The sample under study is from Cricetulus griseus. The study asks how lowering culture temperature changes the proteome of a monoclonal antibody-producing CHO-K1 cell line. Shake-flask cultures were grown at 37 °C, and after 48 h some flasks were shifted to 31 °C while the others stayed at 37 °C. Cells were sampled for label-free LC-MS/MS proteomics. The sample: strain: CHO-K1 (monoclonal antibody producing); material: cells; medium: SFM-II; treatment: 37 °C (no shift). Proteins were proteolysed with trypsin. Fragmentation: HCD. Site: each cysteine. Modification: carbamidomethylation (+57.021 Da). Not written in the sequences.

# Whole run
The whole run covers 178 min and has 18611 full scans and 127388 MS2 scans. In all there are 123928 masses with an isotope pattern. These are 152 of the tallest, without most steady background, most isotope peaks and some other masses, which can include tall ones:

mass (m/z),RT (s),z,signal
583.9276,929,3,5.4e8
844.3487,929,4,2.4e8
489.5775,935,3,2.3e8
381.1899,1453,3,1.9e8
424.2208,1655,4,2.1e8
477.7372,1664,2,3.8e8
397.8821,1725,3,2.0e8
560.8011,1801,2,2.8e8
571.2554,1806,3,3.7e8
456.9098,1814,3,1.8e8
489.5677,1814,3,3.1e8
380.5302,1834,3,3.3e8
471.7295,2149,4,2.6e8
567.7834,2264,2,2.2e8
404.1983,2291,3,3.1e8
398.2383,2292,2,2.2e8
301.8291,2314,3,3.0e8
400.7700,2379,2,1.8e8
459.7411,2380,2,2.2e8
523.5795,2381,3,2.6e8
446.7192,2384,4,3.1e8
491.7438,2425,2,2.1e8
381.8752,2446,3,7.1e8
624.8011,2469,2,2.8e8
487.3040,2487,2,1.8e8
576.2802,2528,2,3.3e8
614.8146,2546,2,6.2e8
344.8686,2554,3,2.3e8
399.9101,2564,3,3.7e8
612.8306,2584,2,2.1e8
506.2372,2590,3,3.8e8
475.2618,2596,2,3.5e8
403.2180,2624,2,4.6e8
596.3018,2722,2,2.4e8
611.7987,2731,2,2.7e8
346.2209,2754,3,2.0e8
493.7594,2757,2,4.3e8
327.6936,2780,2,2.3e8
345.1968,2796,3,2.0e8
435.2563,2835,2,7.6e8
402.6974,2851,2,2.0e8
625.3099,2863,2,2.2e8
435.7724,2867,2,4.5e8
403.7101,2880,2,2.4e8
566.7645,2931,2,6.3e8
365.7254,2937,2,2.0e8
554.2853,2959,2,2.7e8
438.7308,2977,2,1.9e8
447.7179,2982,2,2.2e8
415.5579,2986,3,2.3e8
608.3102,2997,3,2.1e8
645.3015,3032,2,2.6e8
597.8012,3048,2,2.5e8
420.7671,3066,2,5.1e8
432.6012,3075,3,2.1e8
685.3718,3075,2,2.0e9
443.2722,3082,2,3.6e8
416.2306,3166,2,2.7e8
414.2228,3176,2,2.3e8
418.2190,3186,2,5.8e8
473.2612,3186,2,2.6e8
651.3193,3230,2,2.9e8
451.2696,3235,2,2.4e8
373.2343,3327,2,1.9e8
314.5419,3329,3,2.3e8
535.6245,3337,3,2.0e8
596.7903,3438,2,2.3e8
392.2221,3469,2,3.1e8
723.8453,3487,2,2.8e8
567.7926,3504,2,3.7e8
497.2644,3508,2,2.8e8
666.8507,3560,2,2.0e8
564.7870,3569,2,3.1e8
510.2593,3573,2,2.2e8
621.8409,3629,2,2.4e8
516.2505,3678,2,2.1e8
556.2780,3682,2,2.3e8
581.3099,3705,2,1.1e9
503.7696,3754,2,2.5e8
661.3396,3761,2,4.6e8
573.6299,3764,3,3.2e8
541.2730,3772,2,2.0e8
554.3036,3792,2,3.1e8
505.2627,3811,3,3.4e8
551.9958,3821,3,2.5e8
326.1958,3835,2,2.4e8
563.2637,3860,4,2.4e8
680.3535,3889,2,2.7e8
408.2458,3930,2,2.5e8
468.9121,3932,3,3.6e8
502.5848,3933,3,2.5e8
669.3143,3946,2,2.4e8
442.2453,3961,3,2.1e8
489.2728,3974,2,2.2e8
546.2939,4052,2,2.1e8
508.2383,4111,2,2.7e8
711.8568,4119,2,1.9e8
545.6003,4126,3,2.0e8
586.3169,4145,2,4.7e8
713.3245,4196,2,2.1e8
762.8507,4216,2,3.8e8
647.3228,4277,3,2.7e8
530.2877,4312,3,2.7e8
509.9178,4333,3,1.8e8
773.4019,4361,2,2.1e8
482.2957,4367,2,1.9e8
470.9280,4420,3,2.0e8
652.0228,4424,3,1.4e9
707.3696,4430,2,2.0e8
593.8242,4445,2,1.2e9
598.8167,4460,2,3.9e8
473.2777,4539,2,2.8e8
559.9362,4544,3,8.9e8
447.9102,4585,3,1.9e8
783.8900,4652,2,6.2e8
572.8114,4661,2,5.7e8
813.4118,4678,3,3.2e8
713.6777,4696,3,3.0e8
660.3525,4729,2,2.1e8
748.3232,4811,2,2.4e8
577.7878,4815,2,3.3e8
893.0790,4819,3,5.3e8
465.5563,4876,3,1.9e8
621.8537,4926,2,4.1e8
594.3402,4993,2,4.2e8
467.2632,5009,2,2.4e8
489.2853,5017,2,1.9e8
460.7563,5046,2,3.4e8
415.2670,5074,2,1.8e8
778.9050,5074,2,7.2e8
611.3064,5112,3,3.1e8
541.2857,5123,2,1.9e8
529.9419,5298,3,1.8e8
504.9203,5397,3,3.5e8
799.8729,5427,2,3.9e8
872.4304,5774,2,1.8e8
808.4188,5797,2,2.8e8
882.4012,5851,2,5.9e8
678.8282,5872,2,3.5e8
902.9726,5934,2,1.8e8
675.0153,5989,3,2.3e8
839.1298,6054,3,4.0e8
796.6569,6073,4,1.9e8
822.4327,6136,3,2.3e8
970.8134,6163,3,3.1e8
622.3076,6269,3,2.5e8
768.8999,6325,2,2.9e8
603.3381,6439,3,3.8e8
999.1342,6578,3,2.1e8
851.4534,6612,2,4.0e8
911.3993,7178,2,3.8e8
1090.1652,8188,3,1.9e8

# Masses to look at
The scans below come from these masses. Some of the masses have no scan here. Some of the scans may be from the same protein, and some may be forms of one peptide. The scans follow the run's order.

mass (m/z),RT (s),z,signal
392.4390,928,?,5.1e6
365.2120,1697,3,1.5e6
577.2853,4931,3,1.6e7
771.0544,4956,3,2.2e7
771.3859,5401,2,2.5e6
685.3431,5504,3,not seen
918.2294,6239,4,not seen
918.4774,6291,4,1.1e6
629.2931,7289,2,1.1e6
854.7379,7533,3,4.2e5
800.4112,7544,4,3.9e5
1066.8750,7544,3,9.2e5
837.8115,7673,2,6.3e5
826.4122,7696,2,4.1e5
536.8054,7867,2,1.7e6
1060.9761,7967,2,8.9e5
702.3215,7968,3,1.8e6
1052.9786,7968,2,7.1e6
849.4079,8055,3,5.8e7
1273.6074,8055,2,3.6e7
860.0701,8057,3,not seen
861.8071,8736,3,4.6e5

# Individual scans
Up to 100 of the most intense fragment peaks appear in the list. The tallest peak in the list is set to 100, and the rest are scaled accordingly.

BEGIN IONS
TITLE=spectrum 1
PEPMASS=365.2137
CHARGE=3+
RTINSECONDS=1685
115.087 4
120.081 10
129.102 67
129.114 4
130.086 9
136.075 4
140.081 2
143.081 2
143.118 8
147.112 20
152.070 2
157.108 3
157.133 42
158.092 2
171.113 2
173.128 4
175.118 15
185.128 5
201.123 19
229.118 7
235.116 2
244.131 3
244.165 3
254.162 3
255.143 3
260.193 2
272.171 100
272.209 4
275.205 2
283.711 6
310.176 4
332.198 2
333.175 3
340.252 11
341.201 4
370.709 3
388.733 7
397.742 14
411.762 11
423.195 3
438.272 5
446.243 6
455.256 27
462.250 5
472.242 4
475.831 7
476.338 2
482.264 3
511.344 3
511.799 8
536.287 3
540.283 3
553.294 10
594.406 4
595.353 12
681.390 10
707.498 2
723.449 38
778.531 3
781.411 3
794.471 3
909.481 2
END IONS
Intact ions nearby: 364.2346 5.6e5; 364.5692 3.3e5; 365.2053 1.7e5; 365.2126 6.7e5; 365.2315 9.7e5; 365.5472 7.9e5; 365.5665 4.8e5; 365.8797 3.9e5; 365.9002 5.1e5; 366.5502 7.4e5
First choice: AIDLKDKYK
Match probability: 99%
Close rivals: -
Peak assignments:
129.102 → y1-H2O+
130.086 → y1-NH3+
136.075 → immonium Y
147.112 → y1+
157.133 → a2+
185.128 → b2+
310.176 → y2+
332.198 → y5-H2O++
341.201 → y5++
388.733 → y6-H2O++
397.742 → y6++
438.272 → y3+
446.243 → y7-H2O++
455.256 → y7++
472.242 → DLKD internal
511.799 → y8++
553.294 → y4+
681.390 → y5+
794.471 → y6+

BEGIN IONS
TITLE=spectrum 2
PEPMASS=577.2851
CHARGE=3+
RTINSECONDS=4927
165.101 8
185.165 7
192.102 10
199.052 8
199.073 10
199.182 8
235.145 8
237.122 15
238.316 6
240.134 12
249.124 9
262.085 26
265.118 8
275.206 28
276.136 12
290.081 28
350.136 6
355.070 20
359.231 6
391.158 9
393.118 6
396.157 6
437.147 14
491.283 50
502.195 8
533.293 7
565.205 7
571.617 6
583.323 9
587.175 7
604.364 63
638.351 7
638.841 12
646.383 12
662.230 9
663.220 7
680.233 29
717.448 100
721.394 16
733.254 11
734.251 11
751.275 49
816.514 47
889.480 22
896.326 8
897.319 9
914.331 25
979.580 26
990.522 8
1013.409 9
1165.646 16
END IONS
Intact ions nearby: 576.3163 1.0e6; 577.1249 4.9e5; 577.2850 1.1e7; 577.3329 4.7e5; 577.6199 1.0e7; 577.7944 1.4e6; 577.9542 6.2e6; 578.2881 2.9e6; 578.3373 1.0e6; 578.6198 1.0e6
First choice: CEFQDAYVLLSEKK
Match probability: 99%
Close rivals: -
Peak assignments:
262.085 → a2+
275.206 → y2+
276.136 → FQ internal
290.081 → b2+
350.136 → DAY internal
359.231 → y6++
391.158 → FQD internal
437.147 → b3+
491.283 → y4+
565.205 → b4+
571.617 → parent-NH3+++
583.323 → y10++
604.364 → y5+
638.351 → y11-H2O++
638.841 → y11-NH3++
662.230 → b5-H2O+
680.233 → b5+
717.448 → y6+
733.254 → b6-H2O+
734.251 → b6-NH3+
751.275 → b6+
816.514 → y7+
896.326 → b7-H2O+
897.319 → b7-NH3+
914.331 → b7+
979.580 → y8+
1013.409 → b8+
1165.646 → y10+

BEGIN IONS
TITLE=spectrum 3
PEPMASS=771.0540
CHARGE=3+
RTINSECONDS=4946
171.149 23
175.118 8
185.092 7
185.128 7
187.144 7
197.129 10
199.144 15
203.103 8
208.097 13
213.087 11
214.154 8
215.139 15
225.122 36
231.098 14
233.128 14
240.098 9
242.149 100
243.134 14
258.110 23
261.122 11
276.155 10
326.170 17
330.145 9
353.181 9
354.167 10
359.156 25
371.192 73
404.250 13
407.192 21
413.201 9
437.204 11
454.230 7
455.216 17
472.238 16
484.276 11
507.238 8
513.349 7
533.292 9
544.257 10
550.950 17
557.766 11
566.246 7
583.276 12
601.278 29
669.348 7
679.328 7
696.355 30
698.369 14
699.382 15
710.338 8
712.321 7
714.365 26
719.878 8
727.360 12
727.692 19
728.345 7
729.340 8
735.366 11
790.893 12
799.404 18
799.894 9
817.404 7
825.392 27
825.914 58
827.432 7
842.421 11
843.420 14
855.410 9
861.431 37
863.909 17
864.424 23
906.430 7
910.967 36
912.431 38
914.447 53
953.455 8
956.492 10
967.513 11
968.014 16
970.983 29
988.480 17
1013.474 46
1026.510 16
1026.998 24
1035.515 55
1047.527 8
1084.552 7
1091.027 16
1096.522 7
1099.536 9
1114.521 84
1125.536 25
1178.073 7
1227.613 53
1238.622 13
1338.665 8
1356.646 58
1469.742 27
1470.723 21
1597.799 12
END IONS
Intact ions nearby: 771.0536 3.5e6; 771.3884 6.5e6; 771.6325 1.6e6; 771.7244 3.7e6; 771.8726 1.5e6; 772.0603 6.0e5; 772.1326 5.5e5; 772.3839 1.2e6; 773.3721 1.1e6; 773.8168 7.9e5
First choice: IQEITEQLEITTSEYEKEK
Match probability: 99%
Close rivals: -
Peak assignments:
185.092 → TT-H2O internal
187.144 → IT-CO internal
197.129 → IT-H2O internal
203.103 → TT internal
213.087 → TE-H2O internal
214.154 → a2+
215.139 → IT internal
225.122 → b2-NH3+
231.098 → TE internal
240.098 → QE-H2O internal
242.149 → b2+
243.134 → EI internal
258.110 → QE internal
276.155 → y2+
353.181 → b3-H2O+
354.167 → b3-NH3+
359.156 → TEQ internal
371.192 → b3+
404.250 → y3+
413.201 → y6++
472.238 → QEIT internal
484.276 → b4+
507.238 → y8++
533.292 → y4+
557.766 → y9++
679.328 → y5-NH3+
696.355 → y5+
714.365 → b6+
735.366 → y12++
790.893 → y13-NH3++
799.404 → y13++
825.392 → y6+
842.421 → b7+
855.410 → y14-NH3++
863.909 → y14++
912.431 → y7+
914.447 → y15++
970.983 → y16++
1013.474 → y8+
1026.510 → y17-H2O++
1026.998 → y17-NH3++
1035.515 → y17++
1084.552 → b9+
1091.027 → y18-NH3++
1096.522 → y9-H2O+
1099.536 → y18++
1114.521 → y9+
1227.613 → y10+
1356.646 → y11+
1469.742 → y12+
1597.799 → y13+

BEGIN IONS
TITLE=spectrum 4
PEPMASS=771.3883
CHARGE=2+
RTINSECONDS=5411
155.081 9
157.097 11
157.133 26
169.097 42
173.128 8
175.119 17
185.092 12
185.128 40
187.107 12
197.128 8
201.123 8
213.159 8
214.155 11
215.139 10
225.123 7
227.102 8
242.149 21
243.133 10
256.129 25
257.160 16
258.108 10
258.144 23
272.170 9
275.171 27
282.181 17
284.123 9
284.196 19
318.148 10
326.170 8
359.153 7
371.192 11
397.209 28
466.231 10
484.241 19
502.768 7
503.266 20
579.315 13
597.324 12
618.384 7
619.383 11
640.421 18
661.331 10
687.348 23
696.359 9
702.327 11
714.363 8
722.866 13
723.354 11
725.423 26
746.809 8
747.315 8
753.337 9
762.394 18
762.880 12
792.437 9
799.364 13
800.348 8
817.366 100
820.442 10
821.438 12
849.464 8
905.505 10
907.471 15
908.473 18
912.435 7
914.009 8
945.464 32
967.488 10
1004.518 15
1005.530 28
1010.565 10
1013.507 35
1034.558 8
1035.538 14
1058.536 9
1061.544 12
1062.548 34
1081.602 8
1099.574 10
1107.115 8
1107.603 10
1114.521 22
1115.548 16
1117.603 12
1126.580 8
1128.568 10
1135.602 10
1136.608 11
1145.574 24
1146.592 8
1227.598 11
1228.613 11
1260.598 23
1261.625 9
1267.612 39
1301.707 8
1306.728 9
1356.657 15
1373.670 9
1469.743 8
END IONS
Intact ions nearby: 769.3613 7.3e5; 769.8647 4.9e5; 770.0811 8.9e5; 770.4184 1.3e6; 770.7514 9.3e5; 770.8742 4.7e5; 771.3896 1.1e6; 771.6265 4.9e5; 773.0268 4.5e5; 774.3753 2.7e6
First choice: PALDSLKPSNEDQK
Match probability: 99%
Close rivals: -
Peak assignments:
157.097 → PS-CO internal
157.133 → AL-CO internal
169.097 → b2+
173.128 → SL-CO internal
185.092 → PS internal
185.128 → AL internal
201.123 → SL internal
257.160 → y2-H2O+
258.144 → y2-NH3+
275.171 → y2+
282.181 → b3+
397.209 → b4+
466.231 → b5-H2O+
484.241 → b5+
503.266 → b10-H2O++
579.315 → b6-H2O+
597.324 → b6+
687.348 → y12++
714.363 → y13-NH3++
722.866 → y13++
725.423 → b7+
762.394 → parent-H2O++
762.880 → parent-NH3++
799.364 → y7-H2O+
800.348 → y7-NH3+
817.366 → y7+
945.464 → y8+
1005.530 → b10-H2O+
1058.536 → y9+
1145.574 → y10+
1260.598 → y11+
1267.612 → b12+
1356.657 → y12-NH3+
1373.670 → y12+

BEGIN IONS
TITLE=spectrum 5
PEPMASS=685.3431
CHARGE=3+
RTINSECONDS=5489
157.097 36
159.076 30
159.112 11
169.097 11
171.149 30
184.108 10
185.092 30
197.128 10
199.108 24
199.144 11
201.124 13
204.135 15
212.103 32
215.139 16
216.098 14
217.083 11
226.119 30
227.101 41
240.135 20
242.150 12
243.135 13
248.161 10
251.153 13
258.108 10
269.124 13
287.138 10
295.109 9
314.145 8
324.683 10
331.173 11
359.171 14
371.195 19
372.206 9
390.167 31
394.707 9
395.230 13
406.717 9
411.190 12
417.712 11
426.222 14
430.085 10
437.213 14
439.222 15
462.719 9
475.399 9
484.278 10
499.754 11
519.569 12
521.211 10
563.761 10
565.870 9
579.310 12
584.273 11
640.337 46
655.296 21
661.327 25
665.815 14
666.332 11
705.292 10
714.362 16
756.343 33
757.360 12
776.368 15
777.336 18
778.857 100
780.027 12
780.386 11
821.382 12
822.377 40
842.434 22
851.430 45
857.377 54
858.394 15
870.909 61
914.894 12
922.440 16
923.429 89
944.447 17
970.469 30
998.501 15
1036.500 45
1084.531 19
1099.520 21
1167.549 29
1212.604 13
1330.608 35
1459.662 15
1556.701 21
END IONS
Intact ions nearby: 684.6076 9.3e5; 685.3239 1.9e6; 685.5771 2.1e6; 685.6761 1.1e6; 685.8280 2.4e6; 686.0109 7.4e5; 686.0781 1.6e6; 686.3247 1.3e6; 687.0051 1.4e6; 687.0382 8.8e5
Against scan 3, the neutral mass is about 257.13 Da lighter. Recurring here: that scan's b2+, b3+, b4+, b6+ and b7+. Moved by the same mass: scan 3's y5+ to 439.222 (y3+ here), y7+ to 655.296 (y5+ here), y8+ to 756.343 (y6+ here), y9+ to 857.377 (y7+ here), y10+ to 970.469 (y8+ here).
First choice: IQEITEQLEITTSEYEK
Match probability: 99%
Close rivals: -
Peak assignments:
242.150 → b2+
371.195 → b3+
439.222 → y3+
484.278 → b4+
655.296 → y5+
714.362 → b6+
756.343 → y6+
842.434 → b7+
857.377 → y7+
970.469 → y8+
1099.520 → y9+
1212.604 → y10+

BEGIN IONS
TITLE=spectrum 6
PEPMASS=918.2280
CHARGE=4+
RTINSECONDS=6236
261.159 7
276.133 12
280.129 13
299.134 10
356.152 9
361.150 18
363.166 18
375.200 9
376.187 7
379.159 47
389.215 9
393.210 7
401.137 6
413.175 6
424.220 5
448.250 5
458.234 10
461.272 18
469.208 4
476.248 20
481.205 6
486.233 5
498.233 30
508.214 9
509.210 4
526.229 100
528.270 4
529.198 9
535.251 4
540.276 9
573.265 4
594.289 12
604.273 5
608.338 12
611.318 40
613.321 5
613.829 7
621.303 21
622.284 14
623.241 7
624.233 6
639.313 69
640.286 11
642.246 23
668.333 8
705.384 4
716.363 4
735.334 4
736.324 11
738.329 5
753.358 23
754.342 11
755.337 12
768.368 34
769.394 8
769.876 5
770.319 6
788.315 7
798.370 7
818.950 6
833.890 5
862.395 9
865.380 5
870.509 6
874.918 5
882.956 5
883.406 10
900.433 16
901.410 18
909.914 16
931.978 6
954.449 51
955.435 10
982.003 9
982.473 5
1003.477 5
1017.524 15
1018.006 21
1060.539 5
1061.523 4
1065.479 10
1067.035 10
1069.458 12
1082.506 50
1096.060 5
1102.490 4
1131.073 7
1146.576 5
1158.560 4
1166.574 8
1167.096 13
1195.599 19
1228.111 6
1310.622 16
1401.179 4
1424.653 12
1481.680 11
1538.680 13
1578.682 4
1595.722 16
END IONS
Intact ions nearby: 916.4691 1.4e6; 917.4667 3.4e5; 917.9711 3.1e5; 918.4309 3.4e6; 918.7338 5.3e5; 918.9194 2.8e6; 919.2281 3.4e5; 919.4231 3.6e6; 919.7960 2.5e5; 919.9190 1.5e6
First choice: KQSKPVTTPEEIAQVATISANGDKDIGNIISDAMK
Match probability: 90%
Close rivals: -
Peak assignments:
276.133 → y5++
389.215 → y7++
613.321 → b11++
705.384 → b13++
818.950 → b15++
870.509 → b8+
874.918 → y17++
982.003 → y19++
1017.524 → y20++
1067.035 → y21++
1131.073 → y22++
1158.560 → y11-H2O+
1166.574 → y23++

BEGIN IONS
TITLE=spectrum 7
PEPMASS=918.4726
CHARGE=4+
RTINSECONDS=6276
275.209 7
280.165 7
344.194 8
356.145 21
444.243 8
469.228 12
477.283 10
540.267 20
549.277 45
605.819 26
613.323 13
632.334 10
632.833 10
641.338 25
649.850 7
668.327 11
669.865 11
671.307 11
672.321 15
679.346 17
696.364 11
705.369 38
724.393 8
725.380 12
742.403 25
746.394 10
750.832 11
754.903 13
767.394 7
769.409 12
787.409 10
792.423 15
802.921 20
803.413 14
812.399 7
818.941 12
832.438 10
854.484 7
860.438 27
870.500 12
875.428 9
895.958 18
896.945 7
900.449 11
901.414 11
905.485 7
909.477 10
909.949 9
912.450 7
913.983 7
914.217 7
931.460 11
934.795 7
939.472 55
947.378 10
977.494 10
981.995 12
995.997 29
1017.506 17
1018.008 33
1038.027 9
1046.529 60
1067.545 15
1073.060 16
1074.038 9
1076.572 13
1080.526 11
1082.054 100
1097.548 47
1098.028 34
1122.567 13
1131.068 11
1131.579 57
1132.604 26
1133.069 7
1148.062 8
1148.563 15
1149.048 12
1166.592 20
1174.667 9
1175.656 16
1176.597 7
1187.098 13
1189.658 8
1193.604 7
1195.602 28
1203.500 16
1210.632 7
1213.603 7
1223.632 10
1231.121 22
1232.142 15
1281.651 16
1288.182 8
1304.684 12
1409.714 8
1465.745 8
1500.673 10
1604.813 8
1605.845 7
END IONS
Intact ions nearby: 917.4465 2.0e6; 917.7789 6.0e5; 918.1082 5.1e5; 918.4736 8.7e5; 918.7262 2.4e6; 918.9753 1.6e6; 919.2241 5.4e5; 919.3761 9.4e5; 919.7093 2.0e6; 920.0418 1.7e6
First choice: QSKPVTTPEEIAQVATISAN[+0.9840]GDKDIGNIISDAMKK
Match probability: 95%
Close rivals: -
Peak assignments:
275.209 → y2+
344.194 → b3+
356.145 → PEE internal
469.228 → PEEI internal
477.283 → y4+
540.267 → b10-H2O++
549.277 → b10++
605.819 → b11++
632.334 → b12-H2O++
632.833 → b12-NH3++
641.338 → b12++
668.327 → PEEIAQ internal
679.346 → y6+
696.364 → b13-H2O++
705.369 → b13++
724.393 → b7-H2O+
725.380 → b7-NH3+
742.403 → b7+
746.394 → b14-NH3++
754.903 → b14++
792.423 → y7+
802.921 → y15++
832.438 → b16-NH3++
860.438 → y16++
895.958 → y17++
913.983 → parent-H2O++++
914.217 → parent-NH3++++
939.472 → y18++
995.997 → y19++
1038.027 → y20-NH3++
1046.529 → y20++
1073.060 → y21-H2O++
1076.572 → y10+
1080.526 → b10-NH3+
1082.054 → y21++
1097.548 → b10+
1122.567 → y22-H2O++
1131.579 → y22++
1187.098 → y23-NH3++
1189.658 → y11+
1193.604 → b11-NH3+
1195.602 → y23++
1210.632 → b11+
1231.121 → y24++
1281.651 → b12+
1304.684 → y12+
1409.714 → b13+
1604.813 → y15+

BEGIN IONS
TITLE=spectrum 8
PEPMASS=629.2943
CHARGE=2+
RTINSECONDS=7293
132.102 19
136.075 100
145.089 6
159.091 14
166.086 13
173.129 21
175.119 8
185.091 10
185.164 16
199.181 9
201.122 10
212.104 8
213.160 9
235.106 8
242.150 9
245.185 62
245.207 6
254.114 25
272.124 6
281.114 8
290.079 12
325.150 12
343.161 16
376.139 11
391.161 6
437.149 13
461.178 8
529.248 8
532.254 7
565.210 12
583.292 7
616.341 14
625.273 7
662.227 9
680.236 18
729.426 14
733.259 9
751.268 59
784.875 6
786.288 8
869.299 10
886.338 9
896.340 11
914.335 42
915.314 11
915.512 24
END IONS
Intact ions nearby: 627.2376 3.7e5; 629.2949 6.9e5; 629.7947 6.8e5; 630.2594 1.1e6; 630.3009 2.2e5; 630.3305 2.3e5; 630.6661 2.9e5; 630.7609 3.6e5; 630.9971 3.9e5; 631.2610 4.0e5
Relative to scan 2, this peptide measures about 472.26 Da lighter. Recurring here: that scan's b2+, b3+, b4+, b5+, b6+ and b7+. Moved by the same mass: scan 2's y5+ to 132.102 (y1+ here), y6+ to 245.185 (y2+ here).
First choice: CEFQDAYVLL
Match probability: 99%
Close rivals: -
Peak assignments:
132.102 → y1+
136.075 → immonium Y
185.164 → VL-CO internal
213.160 → VL internal
235.106 → AY internal
245.185 → y2+
290.079 → b2+
391.161 → FQD internal
437.149 → b3+
565.210 → b4+
662.227 → b5-H2O+
680.236 → b5+
733.259 → b6-H2O+
751.268 → b6+
886.338 → a7+
914.335 → b7+

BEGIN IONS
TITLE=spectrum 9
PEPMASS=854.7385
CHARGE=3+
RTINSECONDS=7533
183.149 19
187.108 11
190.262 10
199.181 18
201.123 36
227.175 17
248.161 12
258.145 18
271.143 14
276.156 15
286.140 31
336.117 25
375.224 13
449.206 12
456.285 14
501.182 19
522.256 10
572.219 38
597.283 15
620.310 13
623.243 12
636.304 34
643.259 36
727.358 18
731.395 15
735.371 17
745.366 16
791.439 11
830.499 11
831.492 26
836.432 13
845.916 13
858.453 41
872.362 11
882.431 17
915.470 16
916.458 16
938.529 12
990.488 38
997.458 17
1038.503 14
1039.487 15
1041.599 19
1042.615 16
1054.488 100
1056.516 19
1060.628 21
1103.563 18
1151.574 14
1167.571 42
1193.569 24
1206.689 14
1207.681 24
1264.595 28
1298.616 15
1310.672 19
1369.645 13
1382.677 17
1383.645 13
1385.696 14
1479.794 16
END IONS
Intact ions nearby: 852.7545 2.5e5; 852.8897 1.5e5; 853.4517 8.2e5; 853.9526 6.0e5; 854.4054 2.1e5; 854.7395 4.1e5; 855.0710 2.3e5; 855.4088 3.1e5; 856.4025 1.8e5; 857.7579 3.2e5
First choice: ILQSSSEIGYDAMLGDFVNM[+15.9949]VEK
Match probability: 99%
Close rivals: -
Peak assignments:
199.181 → a2+
227.175 → b2+
258.145 → y2-H2O+
276.156 → y2+
286.140 → LGD internal
336.117 → GYD internal
375.224 → y3+
522.256 → y4+
636.304 → y5+
727.358 → b7-H2O+
735.371 → y6+
745.366 → b7+
858.453 → b8+
882.431 → y7+
915.470 → b9+
990.488 → y9-CH4SO+
997.458 → y8+
1054.488 → y9+
1167.571 → y10+
1193.569 → b11+
1264.595 → b12+
1298.616 → y11+
1369.645 → y12+

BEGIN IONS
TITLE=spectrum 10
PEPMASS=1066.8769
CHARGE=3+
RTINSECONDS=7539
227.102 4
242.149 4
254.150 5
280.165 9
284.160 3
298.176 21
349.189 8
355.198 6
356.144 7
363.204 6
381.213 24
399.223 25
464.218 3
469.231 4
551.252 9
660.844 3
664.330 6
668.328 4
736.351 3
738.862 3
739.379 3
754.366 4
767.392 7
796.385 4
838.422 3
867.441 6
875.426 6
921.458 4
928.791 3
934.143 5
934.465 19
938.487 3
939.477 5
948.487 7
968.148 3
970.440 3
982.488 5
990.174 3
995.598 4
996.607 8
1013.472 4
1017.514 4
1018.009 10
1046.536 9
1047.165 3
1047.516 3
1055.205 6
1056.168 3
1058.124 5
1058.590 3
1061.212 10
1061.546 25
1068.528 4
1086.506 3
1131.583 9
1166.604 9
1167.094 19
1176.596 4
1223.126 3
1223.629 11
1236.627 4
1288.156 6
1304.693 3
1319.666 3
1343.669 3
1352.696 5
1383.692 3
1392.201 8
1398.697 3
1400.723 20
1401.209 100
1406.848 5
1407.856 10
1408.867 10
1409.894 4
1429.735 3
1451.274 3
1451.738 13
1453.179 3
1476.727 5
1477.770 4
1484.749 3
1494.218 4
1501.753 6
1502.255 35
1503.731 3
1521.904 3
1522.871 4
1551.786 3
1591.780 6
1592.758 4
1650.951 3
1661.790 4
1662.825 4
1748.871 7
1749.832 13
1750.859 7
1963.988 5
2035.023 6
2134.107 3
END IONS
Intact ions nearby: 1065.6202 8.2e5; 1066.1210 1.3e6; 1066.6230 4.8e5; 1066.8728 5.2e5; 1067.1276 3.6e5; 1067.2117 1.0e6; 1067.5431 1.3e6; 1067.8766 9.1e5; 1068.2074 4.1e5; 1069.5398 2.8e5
First choice: PVTTPEEIAQVATISANGDKDIGNIISDAMK
Match probability: 99%
Close rivals: -
Peak assignments:
280.165 → b3-H2O+
298.176 → b3+
349.189 → y3+
356.144 → PEE internal
381.213 → b4-H2O+
399.223 → b4+
464.218 → y4+
469.231 → PEEI internal
551.252 → y5+
664.330 → y6+
668.328 → PEEIAQ internal
736.351 → b7-H2O+
738.862 → y14++
754.366 → b7+
867.441 → b8+
938.487 → b9+
948.487 → y9+
1017.514 → y20++
1018.009 → y20++ M+1
1061.212 → parent-NH3+++
1061.546 → y10+
1166.604 → y23++
1176.596 → y11+
1223.126 → y24++
1236.627 → b12+
1304.693 → y12+
1319.666 → b13-H2O+
1343.669 → y26-NH3++
1392.201 → y27-NH3++
1400.723 → y27++
1476.727 → y14+
1501.753 → y29++
1661.790 → y16+
1748.871 → y17+

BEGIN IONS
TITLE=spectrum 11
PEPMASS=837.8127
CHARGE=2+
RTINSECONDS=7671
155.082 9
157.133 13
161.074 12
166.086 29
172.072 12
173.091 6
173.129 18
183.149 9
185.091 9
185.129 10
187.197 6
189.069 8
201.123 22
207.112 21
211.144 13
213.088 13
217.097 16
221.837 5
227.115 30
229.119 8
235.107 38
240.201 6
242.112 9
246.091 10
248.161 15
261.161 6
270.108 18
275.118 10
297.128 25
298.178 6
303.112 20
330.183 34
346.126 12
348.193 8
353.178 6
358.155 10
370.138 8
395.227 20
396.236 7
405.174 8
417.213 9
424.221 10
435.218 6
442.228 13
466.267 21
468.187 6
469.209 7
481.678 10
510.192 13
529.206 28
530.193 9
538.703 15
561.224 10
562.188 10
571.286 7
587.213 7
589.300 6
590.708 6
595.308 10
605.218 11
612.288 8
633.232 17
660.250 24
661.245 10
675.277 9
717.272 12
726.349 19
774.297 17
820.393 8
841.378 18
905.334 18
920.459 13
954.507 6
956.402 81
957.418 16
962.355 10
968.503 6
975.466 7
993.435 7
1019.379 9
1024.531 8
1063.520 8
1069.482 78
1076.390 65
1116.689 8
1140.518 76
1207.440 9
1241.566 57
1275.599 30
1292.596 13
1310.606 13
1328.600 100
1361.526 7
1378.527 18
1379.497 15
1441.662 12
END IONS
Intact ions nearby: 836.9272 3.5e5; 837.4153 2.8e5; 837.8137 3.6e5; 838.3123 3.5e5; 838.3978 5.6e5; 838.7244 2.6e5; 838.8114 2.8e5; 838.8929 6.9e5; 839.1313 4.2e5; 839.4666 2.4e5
First choice: DPGMGAMGGMGGGMGGGMF
Match probability: 95%
Close rivals: -
Peak assignments:
166.086 → y1+
185.091 → a2+
213.088 → b2+
242.112 → a3+
270.108 → b3+
297.128 → y2+
468.187 → y5+
529.206 → b6+
660.250 → b7+
717.272 → b8+
774.297 → b9+
905.334 → b10+
962.355 → b11+
1019.379 → b12+
1076.390 → b13+
1207.440 → b14+
Probable co-eluting peptide: FSISTAIDDMEAFTK, charge 2, m/z 838.39; its peaks: b2+ 235.107, y2+ 248.161, b3+ 348.193, y3+ 395.227, y4+ 466.267, y5+ 595.308, y6+ 726.349, y7+ 841.378, y8+ 956.402, y12+ 1328.600

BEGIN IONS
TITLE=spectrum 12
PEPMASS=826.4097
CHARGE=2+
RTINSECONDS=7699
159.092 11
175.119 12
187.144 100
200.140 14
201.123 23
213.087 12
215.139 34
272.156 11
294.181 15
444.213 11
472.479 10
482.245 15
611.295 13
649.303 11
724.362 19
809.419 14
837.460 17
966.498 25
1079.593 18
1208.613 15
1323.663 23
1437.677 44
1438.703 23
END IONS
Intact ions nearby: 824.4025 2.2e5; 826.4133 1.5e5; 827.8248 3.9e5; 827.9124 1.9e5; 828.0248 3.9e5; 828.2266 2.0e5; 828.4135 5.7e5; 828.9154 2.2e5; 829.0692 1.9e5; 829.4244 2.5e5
First choice: TLNDELEIIEGMKF
Match probability: 99%
Close rivals: -
Peak assignments:
187.144 → a2+
215.139 → b2+
294.181 → y2+
444.213 → b4+
482.245 → y4+
611.295 → y5+
724.362 → y6+
837.460 → y7+
966.498 → y8+
1079.593 → y9+
1208.613 → y10+
1323.663 → y11+
1437.677 → y12+

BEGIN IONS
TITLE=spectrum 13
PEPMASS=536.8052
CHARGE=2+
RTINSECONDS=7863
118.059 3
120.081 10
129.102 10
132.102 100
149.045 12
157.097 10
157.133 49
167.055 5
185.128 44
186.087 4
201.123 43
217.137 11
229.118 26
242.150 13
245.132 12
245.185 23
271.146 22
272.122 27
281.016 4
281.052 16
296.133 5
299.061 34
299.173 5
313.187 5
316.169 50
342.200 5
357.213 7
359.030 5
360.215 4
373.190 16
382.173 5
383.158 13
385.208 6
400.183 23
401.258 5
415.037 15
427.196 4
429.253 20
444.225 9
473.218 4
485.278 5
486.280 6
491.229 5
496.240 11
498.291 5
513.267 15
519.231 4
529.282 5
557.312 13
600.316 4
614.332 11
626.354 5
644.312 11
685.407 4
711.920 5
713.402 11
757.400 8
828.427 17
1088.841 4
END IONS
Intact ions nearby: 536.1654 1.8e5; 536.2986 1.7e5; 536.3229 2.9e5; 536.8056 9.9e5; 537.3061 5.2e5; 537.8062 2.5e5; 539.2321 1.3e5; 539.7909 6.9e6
First choice: ALMLQGVDLL
Match probability: 99%
Close rivals: -
Peak assignments:
129.102 → GV-CO internal
132.102 → y1+
157.097 → GV internal
157.133 → a2+
185.128 → b2+
186.087 → QG internal
201.123 → DL-CO internal
217.137 → LM-CO internal
229.118 → DL internal
242.150 → LQ internal
245.132 → LM internal
245.185 → y2+
272.122 → GVD internal
299.173 → LQG internal
316.169 → b3+
342.200 → y3-H2O+
360.215 → y3+
373.190 → MLQ internal
385.208 → GVDL internal
400.183 → QGVD internal
401.258 → a4+
429.253 → b4+
498.291 → y5-H2O+
557.312 → b5+
614.332 → b6+
626.354 → y6-H2O+
685.407 → a7+
713.402 → b7+
828.427 → b8+

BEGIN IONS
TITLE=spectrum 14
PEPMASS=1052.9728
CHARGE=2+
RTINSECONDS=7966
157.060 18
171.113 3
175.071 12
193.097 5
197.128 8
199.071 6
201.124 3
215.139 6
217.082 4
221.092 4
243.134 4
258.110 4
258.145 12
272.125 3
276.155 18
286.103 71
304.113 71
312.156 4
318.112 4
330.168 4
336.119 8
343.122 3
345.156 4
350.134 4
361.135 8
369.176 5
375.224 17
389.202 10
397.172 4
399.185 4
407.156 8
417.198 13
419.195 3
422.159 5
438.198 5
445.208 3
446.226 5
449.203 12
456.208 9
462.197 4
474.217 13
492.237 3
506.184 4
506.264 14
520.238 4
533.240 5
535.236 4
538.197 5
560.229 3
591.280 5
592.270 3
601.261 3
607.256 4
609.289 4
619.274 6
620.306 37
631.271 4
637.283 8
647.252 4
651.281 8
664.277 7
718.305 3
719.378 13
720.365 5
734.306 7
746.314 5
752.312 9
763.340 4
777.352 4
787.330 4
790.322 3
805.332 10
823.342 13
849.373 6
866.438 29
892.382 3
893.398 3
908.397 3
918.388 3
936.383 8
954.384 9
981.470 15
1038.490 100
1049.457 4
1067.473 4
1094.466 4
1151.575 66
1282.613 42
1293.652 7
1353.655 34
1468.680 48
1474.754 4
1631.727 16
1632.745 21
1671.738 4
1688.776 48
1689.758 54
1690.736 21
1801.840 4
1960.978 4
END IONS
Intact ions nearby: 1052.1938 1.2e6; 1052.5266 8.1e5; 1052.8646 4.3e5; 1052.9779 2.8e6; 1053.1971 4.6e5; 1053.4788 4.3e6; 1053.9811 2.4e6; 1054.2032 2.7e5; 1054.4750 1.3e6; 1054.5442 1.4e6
First choice: SSEIGYDAMLGDFVNMVEK
Match probability: 99%
Close rivals: -
Peak assignments:
157.060 → b2-H2O+
171.113 → IG internal
175.071 → b2+
193.097 → GY-CO internal
199.071 → SE-H2O internal
215.139 → EI-CO internal
217.082 → SE internal
221.092 → GY internal
243.134 → EI internal
258.145 → y2-H2O+
276.155 → y2+
286.103 → b3-H2O+
304.113 → b3+
312.156 → SEI-H2O internal
318.112 → DAM internal
330.168 → SEI internal
336.119 → GYD internal
345.156 → VNM internal
350.134 → YDA internal
375.224 → y3+
389.202 → a4+
399.185 → b4-H2O+
407.156 → GYDA internal
417.198 → b4+
419.195 → GDFV internal
446.226 → a5+
449.203 → IGYD internal
456.208 → b5-H2O+
474.217 → b5+
506.264 → y4+
609.289 → a6+
619.274 → b6-H2O+
620.306 → y5+
637.283 → b6+
719.378 → y6+
734.306 → b7-H2O+
752.312 → b7+
805.332 → b8-H2O+
823.342 → b8+
866.438 → y7+
936.383 → b9-H2O+
954.384 → b9+
981.470 → y8+
1038.490 → y9+
1049.457 → b10-H2O+
1067.473 → b10+
1151.575 → y10+
1282.613 → y11+
1353.655 → y12+
1468.680 → y13+
1631.727 → y14+
1671.738 → y15-NH3+
1688.776 → y15+
1801.840 → y16+

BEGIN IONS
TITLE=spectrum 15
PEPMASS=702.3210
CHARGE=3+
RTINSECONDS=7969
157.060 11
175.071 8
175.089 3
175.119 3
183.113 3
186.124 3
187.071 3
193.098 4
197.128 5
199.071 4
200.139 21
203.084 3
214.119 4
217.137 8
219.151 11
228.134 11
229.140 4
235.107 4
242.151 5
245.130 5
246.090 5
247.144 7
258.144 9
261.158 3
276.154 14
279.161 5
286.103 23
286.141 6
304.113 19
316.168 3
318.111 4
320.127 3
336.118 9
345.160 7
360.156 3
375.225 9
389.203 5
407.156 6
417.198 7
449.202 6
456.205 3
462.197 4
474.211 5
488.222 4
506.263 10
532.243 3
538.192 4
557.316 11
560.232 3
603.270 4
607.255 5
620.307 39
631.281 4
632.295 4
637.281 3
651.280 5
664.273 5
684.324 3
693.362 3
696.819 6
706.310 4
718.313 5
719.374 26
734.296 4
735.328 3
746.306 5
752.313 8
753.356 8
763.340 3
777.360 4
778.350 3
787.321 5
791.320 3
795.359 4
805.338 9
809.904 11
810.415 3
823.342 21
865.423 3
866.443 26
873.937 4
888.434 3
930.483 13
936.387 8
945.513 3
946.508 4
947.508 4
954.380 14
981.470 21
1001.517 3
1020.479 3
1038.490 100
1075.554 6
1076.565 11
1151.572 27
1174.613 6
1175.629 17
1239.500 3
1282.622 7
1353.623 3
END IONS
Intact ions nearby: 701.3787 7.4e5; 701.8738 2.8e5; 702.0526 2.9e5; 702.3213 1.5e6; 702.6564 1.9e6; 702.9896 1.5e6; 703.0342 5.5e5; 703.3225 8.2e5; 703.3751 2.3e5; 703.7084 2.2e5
Same neutral mass as scan 14, at another charge and at about the same time. The peaks in common include that scan's y4+, y5+, y6+, y7+, y8+, y9+, y10+ and y11+.
First choice: SSEIGYDAMLGDFVNMVEK
Match probability: 99%
Close rivals: -
Peak assignments:
157.060 → b2-H2O+
175.071 → b2+
175.089 → AM-CO internal
186.124 → VN-CO internal
187.071 → DA internal
203.084 → AM internal
214.119 → VN internal
217.137 → ML-CO internal
219.151 → FV-CO internal
245.130 → ML internal
246.090 → NM internal
247.144 → FV internal
258.144 → y2-H2O+
276.154 → y2+
286.103 → b3-H2O+
286.141 → LGD internal
304.113 → b3+
316.168 → AML internal
318.111 → DAM internal
336.118 → GYD internal
345.160 → VNM internal
360.156 → MVE internal
375.225 → y3+
389.203 → a4+
407.156 → GYDA internal
417.198 → b4+
449.202 → IGYD internal
456.205 → b5-H2O+
474.211 → b5+
506.263 → y4+
603.270 → y5-NH3+
620.307 → y5+
637.281 → b6+
719.374 → y6+
734.296 → b7-H2O+
752.313 → b7+
805.338 → b8-H2O+
823.342 → b8+
866.443 → y7+
936.387 → b9-H2O+
954.380 → b9+
981.470 → y8+
1020.479 → y9-H2O+
1038.490 → y9+
1151.572 → y10+
1239.500 → b12+
1282.622 → y11+

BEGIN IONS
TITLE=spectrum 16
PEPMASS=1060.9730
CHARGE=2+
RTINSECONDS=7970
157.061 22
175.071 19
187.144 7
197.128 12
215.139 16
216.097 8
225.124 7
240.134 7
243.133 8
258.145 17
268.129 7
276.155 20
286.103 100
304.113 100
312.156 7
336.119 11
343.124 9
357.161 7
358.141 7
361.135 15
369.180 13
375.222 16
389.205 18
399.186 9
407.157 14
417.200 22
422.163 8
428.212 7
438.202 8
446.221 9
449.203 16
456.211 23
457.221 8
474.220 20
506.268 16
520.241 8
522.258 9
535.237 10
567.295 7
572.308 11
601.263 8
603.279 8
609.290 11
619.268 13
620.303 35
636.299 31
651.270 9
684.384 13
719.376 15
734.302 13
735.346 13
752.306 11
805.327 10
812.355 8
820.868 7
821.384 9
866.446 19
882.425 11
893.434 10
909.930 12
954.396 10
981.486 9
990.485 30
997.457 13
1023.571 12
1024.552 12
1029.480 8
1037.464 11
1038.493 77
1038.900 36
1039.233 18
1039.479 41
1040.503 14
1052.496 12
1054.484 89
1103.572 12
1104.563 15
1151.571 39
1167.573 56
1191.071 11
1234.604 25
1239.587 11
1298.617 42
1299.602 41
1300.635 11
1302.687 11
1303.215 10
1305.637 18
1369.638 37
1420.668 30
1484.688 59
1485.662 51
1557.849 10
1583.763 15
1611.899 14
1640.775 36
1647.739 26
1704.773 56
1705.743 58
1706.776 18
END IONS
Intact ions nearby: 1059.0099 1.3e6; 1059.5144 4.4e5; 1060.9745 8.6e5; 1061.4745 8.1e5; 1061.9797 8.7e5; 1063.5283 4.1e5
Compared with scan 15, this peptide measures about 15.99 Da heavier. Recurring here: that scan's y3+, y4+, y5+, y6+, y7+, y8+, y9+ and y10+. Shifted by that mass: that scan's y11+ to 1298.617.
First choice: SSEIGYDAM[+15.9949]LGDFVNMVEK
Match probability: 98%
Close rivals: -
Peak assignments:
157.061 → b2-H2O+
175.071 → b2+
215.139 → EI-CO internal
225.124 → EI-H2O internal
243.133 → EI internal
258.145 → y2-H2O+
276.155 → y2+
286.103 → b3-H2O+
304.113 → b3+
336.119 → GYD internal
375.222 → y3+
389.205 → a4+
399.186 → b4-H2O+
407.157 → GYDA internal
417.200 → b4+
446.221 → a5+
449.203 → IGYD internal
456.211 → b5-H2O+
474.220 → b5+
506.268 → y4+
567.295 → y10-H2O++
603.279 → y5-NH3+
619.268 → b6-H2O+
620.303 → y5+
719.376 → y6+
734.302 → b7-H2O+
752.306 → b7+
805.327 → b8-H2O+
866.446 → y7+
981.486 → y8+
1038.493 → y9+
1151.571 → y10+
1298.617 → y11+
1369.638 → y12+
1484.688 → y13+
1647.739 → y14+
1704.773 → y15+

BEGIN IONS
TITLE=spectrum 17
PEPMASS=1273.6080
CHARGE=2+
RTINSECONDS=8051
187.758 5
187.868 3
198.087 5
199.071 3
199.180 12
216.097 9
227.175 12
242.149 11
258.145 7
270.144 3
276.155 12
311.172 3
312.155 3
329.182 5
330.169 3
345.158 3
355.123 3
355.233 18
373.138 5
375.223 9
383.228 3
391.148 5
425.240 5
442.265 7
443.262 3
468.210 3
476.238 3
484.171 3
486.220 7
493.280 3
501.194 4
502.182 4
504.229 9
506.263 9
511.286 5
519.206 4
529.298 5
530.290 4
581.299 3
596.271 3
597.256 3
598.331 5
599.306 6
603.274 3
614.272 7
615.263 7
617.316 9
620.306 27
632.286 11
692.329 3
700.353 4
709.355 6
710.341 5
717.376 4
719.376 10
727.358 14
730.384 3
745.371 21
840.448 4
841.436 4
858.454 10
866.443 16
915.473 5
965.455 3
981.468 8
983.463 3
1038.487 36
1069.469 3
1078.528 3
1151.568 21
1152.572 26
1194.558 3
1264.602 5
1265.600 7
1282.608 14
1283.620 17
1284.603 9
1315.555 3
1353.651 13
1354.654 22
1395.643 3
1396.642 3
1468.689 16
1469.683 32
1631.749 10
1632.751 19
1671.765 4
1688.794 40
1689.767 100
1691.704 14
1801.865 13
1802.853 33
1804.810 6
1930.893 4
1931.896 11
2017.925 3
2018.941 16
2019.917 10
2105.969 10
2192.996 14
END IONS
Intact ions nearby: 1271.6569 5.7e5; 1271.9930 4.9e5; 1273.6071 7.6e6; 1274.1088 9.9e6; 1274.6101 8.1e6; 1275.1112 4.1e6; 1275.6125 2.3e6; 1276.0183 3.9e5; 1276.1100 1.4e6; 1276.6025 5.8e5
Relative to scan 9, this peptide measures about 15.99 Da lighter. Shared peaks include that scan's b2+, b7+, b8+, b9+, b12+, y2+ and y3+. Moved by the same mass: that scan's y4+ to 506.263, y5+ to 620.306, y6+ to 719.376, y7+ to 866.443, y8+ to 981.468.
First choice: ILQSSSEIGYDAMLGDFVNMVEK
Match probability: 99%
Close rivals: -
Peak assignments:
198.087 → QS-H2O internal
199.180 → a2+
216.097 → QS internal
227.175 → b2+
242.149 → LQ internal
258.145 → y2-H2O+
276.155 → y2+
311.172 → LQS-H2O internal
329.182 → LQS internal
345.158 → VNM internal
355.233 → b3+
375.223 → y3+
391.148 → SSSE internal
425.240 → b4-NH3+
442.265 → b4+
506.263 → y4+
511.286 → b5-H2O+
529.298 → b5+
599.306 → b6-NH3+
603.274 → y5-NH3+
620.306 → y5+
717.376 → a7+
719.376 → y6+
727.358 → b7-H2O+
745.371 → b7+
840.448 → b8-H2O+
841.436 → b8-NH3+
858.454 → b8+
866.443 → y7+
915.473 → b9+
981.468 → y8+
1038.487 → y9+
1151.568 → y10+
1152.572 → y10+ M+1
1264.602 → b12+
1265.600 → b12+ M+1
1282.608 → y11+
1283.620 → y11+ M+1
1353.651 → y12+
1395.643 → b13+
1396.642 → b13+ M+1
1468.689 → y13+
1631.749 → y14+
1930.893 → y17+
2017.925 → y18+

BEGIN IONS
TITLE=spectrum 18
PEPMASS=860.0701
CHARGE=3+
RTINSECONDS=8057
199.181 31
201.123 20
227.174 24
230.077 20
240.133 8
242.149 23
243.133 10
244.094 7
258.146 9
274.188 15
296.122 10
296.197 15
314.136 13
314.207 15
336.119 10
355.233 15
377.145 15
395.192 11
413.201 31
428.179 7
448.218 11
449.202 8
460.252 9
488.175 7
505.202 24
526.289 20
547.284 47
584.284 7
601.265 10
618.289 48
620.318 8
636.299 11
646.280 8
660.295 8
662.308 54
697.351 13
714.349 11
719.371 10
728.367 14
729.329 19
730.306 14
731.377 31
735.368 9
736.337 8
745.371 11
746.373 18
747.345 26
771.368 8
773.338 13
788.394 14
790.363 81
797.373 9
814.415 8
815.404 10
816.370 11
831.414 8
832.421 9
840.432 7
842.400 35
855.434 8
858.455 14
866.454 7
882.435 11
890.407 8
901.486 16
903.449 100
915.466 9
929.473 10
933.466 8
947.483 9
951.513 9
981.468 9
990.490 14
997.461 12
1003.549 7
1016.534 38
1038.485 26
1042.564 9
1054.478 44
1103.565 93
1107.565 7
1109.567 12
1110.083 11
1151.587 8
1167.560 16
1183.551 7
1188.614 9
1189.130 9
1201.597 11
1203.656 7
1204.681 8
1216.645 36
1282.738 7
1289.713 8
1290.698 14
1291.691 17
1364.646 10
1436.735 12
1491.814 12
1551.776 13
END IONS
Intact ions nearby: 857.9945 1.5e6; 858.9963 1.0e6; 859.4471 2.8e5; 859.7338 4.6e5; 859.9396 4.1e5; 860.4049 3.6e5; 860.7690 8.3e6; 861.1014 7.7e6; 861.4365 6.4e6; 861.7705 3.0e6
Against scan 9, this peptide measures about 15.99 Da heavier. Recurring here: that scan's b8+, b9+, y5+, y6+, y7+, y8+, y9+ and y10+.
First choice: ILQSSSEIGYDAM[+15.9949]LGDFVNM[+15.9949]VEK
Match probability: 99%
Close rivals: -
Peak assignments:
199.181 → a2+
227.174 → b2+
258.146 → y2-H2O+
355.233 → b3+
584.284 → y10++
618.289 → y5-H2O+
636.299 → y5+
735.368 → y6+
745.371 → b7+
840.432 → b8-H2O+
858.455 → b8+
882.435 → y7+
915.466 → b9+
933.466 → y8-CH4SO+
990.490 → y9-CH4SO+
997.461 → y8+
1054.478 → y9+
1167.560 → y10+
Probable co-eluting peptide: NDFQLIGIQDGYLSLLQDSGEVR, charge 3, m/z 860.77; its peaks: b2+ 230.077, y2+ 274.188, b3+ 377.145, y4+ 460.252, b4+ 505.202, y5+ 547.284, y6+ 662.308, b7+ 788.394, y7+ 790.363, y8+ 903.449, y9+ 1016.534, y10+ 1103.565, y11+ 1216.645, b12+ 1364.646, y13+ 1436.735

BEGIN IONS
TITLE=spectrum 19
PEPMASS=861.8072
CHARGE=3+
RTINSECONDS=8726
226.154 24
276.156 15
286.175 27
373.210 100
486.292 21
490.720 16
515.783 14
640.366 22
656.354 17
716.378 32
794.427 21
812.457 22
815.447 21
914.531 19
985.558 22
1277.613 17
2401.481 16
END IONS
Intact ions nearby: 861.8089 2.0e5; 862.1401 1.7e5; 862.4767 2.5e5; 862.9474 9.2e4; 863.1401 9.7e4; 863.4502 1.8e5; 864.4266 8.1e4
First choice: TALLDAAGVASLLTTAEAVVTEIPKE
Match probability: 90%
Close rivals: -
Peak assignments:
226.154 → PK internal
276.156 → y2+
286.175 → b3+
373.210 → y3+
486.292 → y4+
656.354 → b7+
716.378 → y6+
794.427 → b9-H2O+
812.457 → b9+
815.447 → y7+
914.531 → y8+
985.558 → y9+

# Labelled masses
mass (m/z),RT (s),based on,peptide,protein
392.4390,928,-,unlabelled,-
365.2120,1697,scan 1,AIDLKDKYK,HSPD1
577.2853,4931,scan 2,CEFQDAYVLLSEKK,HSPD1
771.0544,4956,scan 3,IQEITEQLEITTSEYEKEK,HSPD1
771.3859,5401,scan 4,PALDSLKPSNEDQK,HSPD1
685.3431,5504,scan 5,IQEITEQLEITTSEYEK,HSPD1
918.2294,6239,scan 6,KQSKPVTTPEEIAQVATISANGDKDIGNIISDAMK,HSPD1
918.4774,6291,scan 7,QSKPVTTPEEIAQVATISAN[+0.9840]GDKDIGNIISDAMKK,HSPD1
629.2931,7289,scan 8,CEFQDAYVLL,HSPD1
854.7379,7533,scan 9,ILQSSSEIGYDAMLGDFVNM[+15.9949]VEK,HSPD1
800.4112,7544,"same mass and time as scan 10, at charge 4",PVTTPEEIAQVATISANGDKDIGNIISDAMK,HSPD1
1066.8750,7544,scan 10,PVTTPEEIAQVATISANGDKDIGNIISDAMK,HSPD1
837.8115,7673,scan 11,DPGMGAMGGMGGGMGGGMF,HSPD1
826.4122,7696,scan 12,TLNDELEIIEGMKF,HSPD1
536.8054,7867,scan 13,ALMLQGVDLL,HSPD1
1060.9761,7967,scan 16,SSEIGYDAM[+15.9949]LGDFVNMVEK,HSPD1
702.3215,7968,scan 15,SSEIGYDAMLGDFVNMVEK,HSPD1
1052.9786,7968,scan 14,SSEIGYDAMLGDFVNMVEK,HSPD1
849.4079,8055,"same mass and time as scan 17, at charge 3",ILQSSSEIGYDAMLGDFVNMVEK,HSPD1
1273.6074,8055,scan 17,ILQSSSEIGYDAMLGDFVNMVEK,HSPD1
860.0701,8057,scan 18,ILQSSSEIGYDAM[+15.9949]LGDFVNM[+15.9949]VEK,HSPD1
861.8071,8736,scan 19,TALLDAAGVASLLTTAEAVVTEIPKE,HSPD1

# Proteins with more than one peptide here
- Scans 1, 2, 3, 4, 5, 6, 7, 8, 9, 10, 11, 12, 13, 14, 15, 16, 17, 18 and 19: 15 peptides of 60 kDa heat shock protein, mitochondrial (HSPD1, P18687). These scans cover residues 38-47, 83-91, 157-192, 206-219, 237-250, 371-389, 449-462, 494-516, 527-552 and 555-573 of its 573 residues.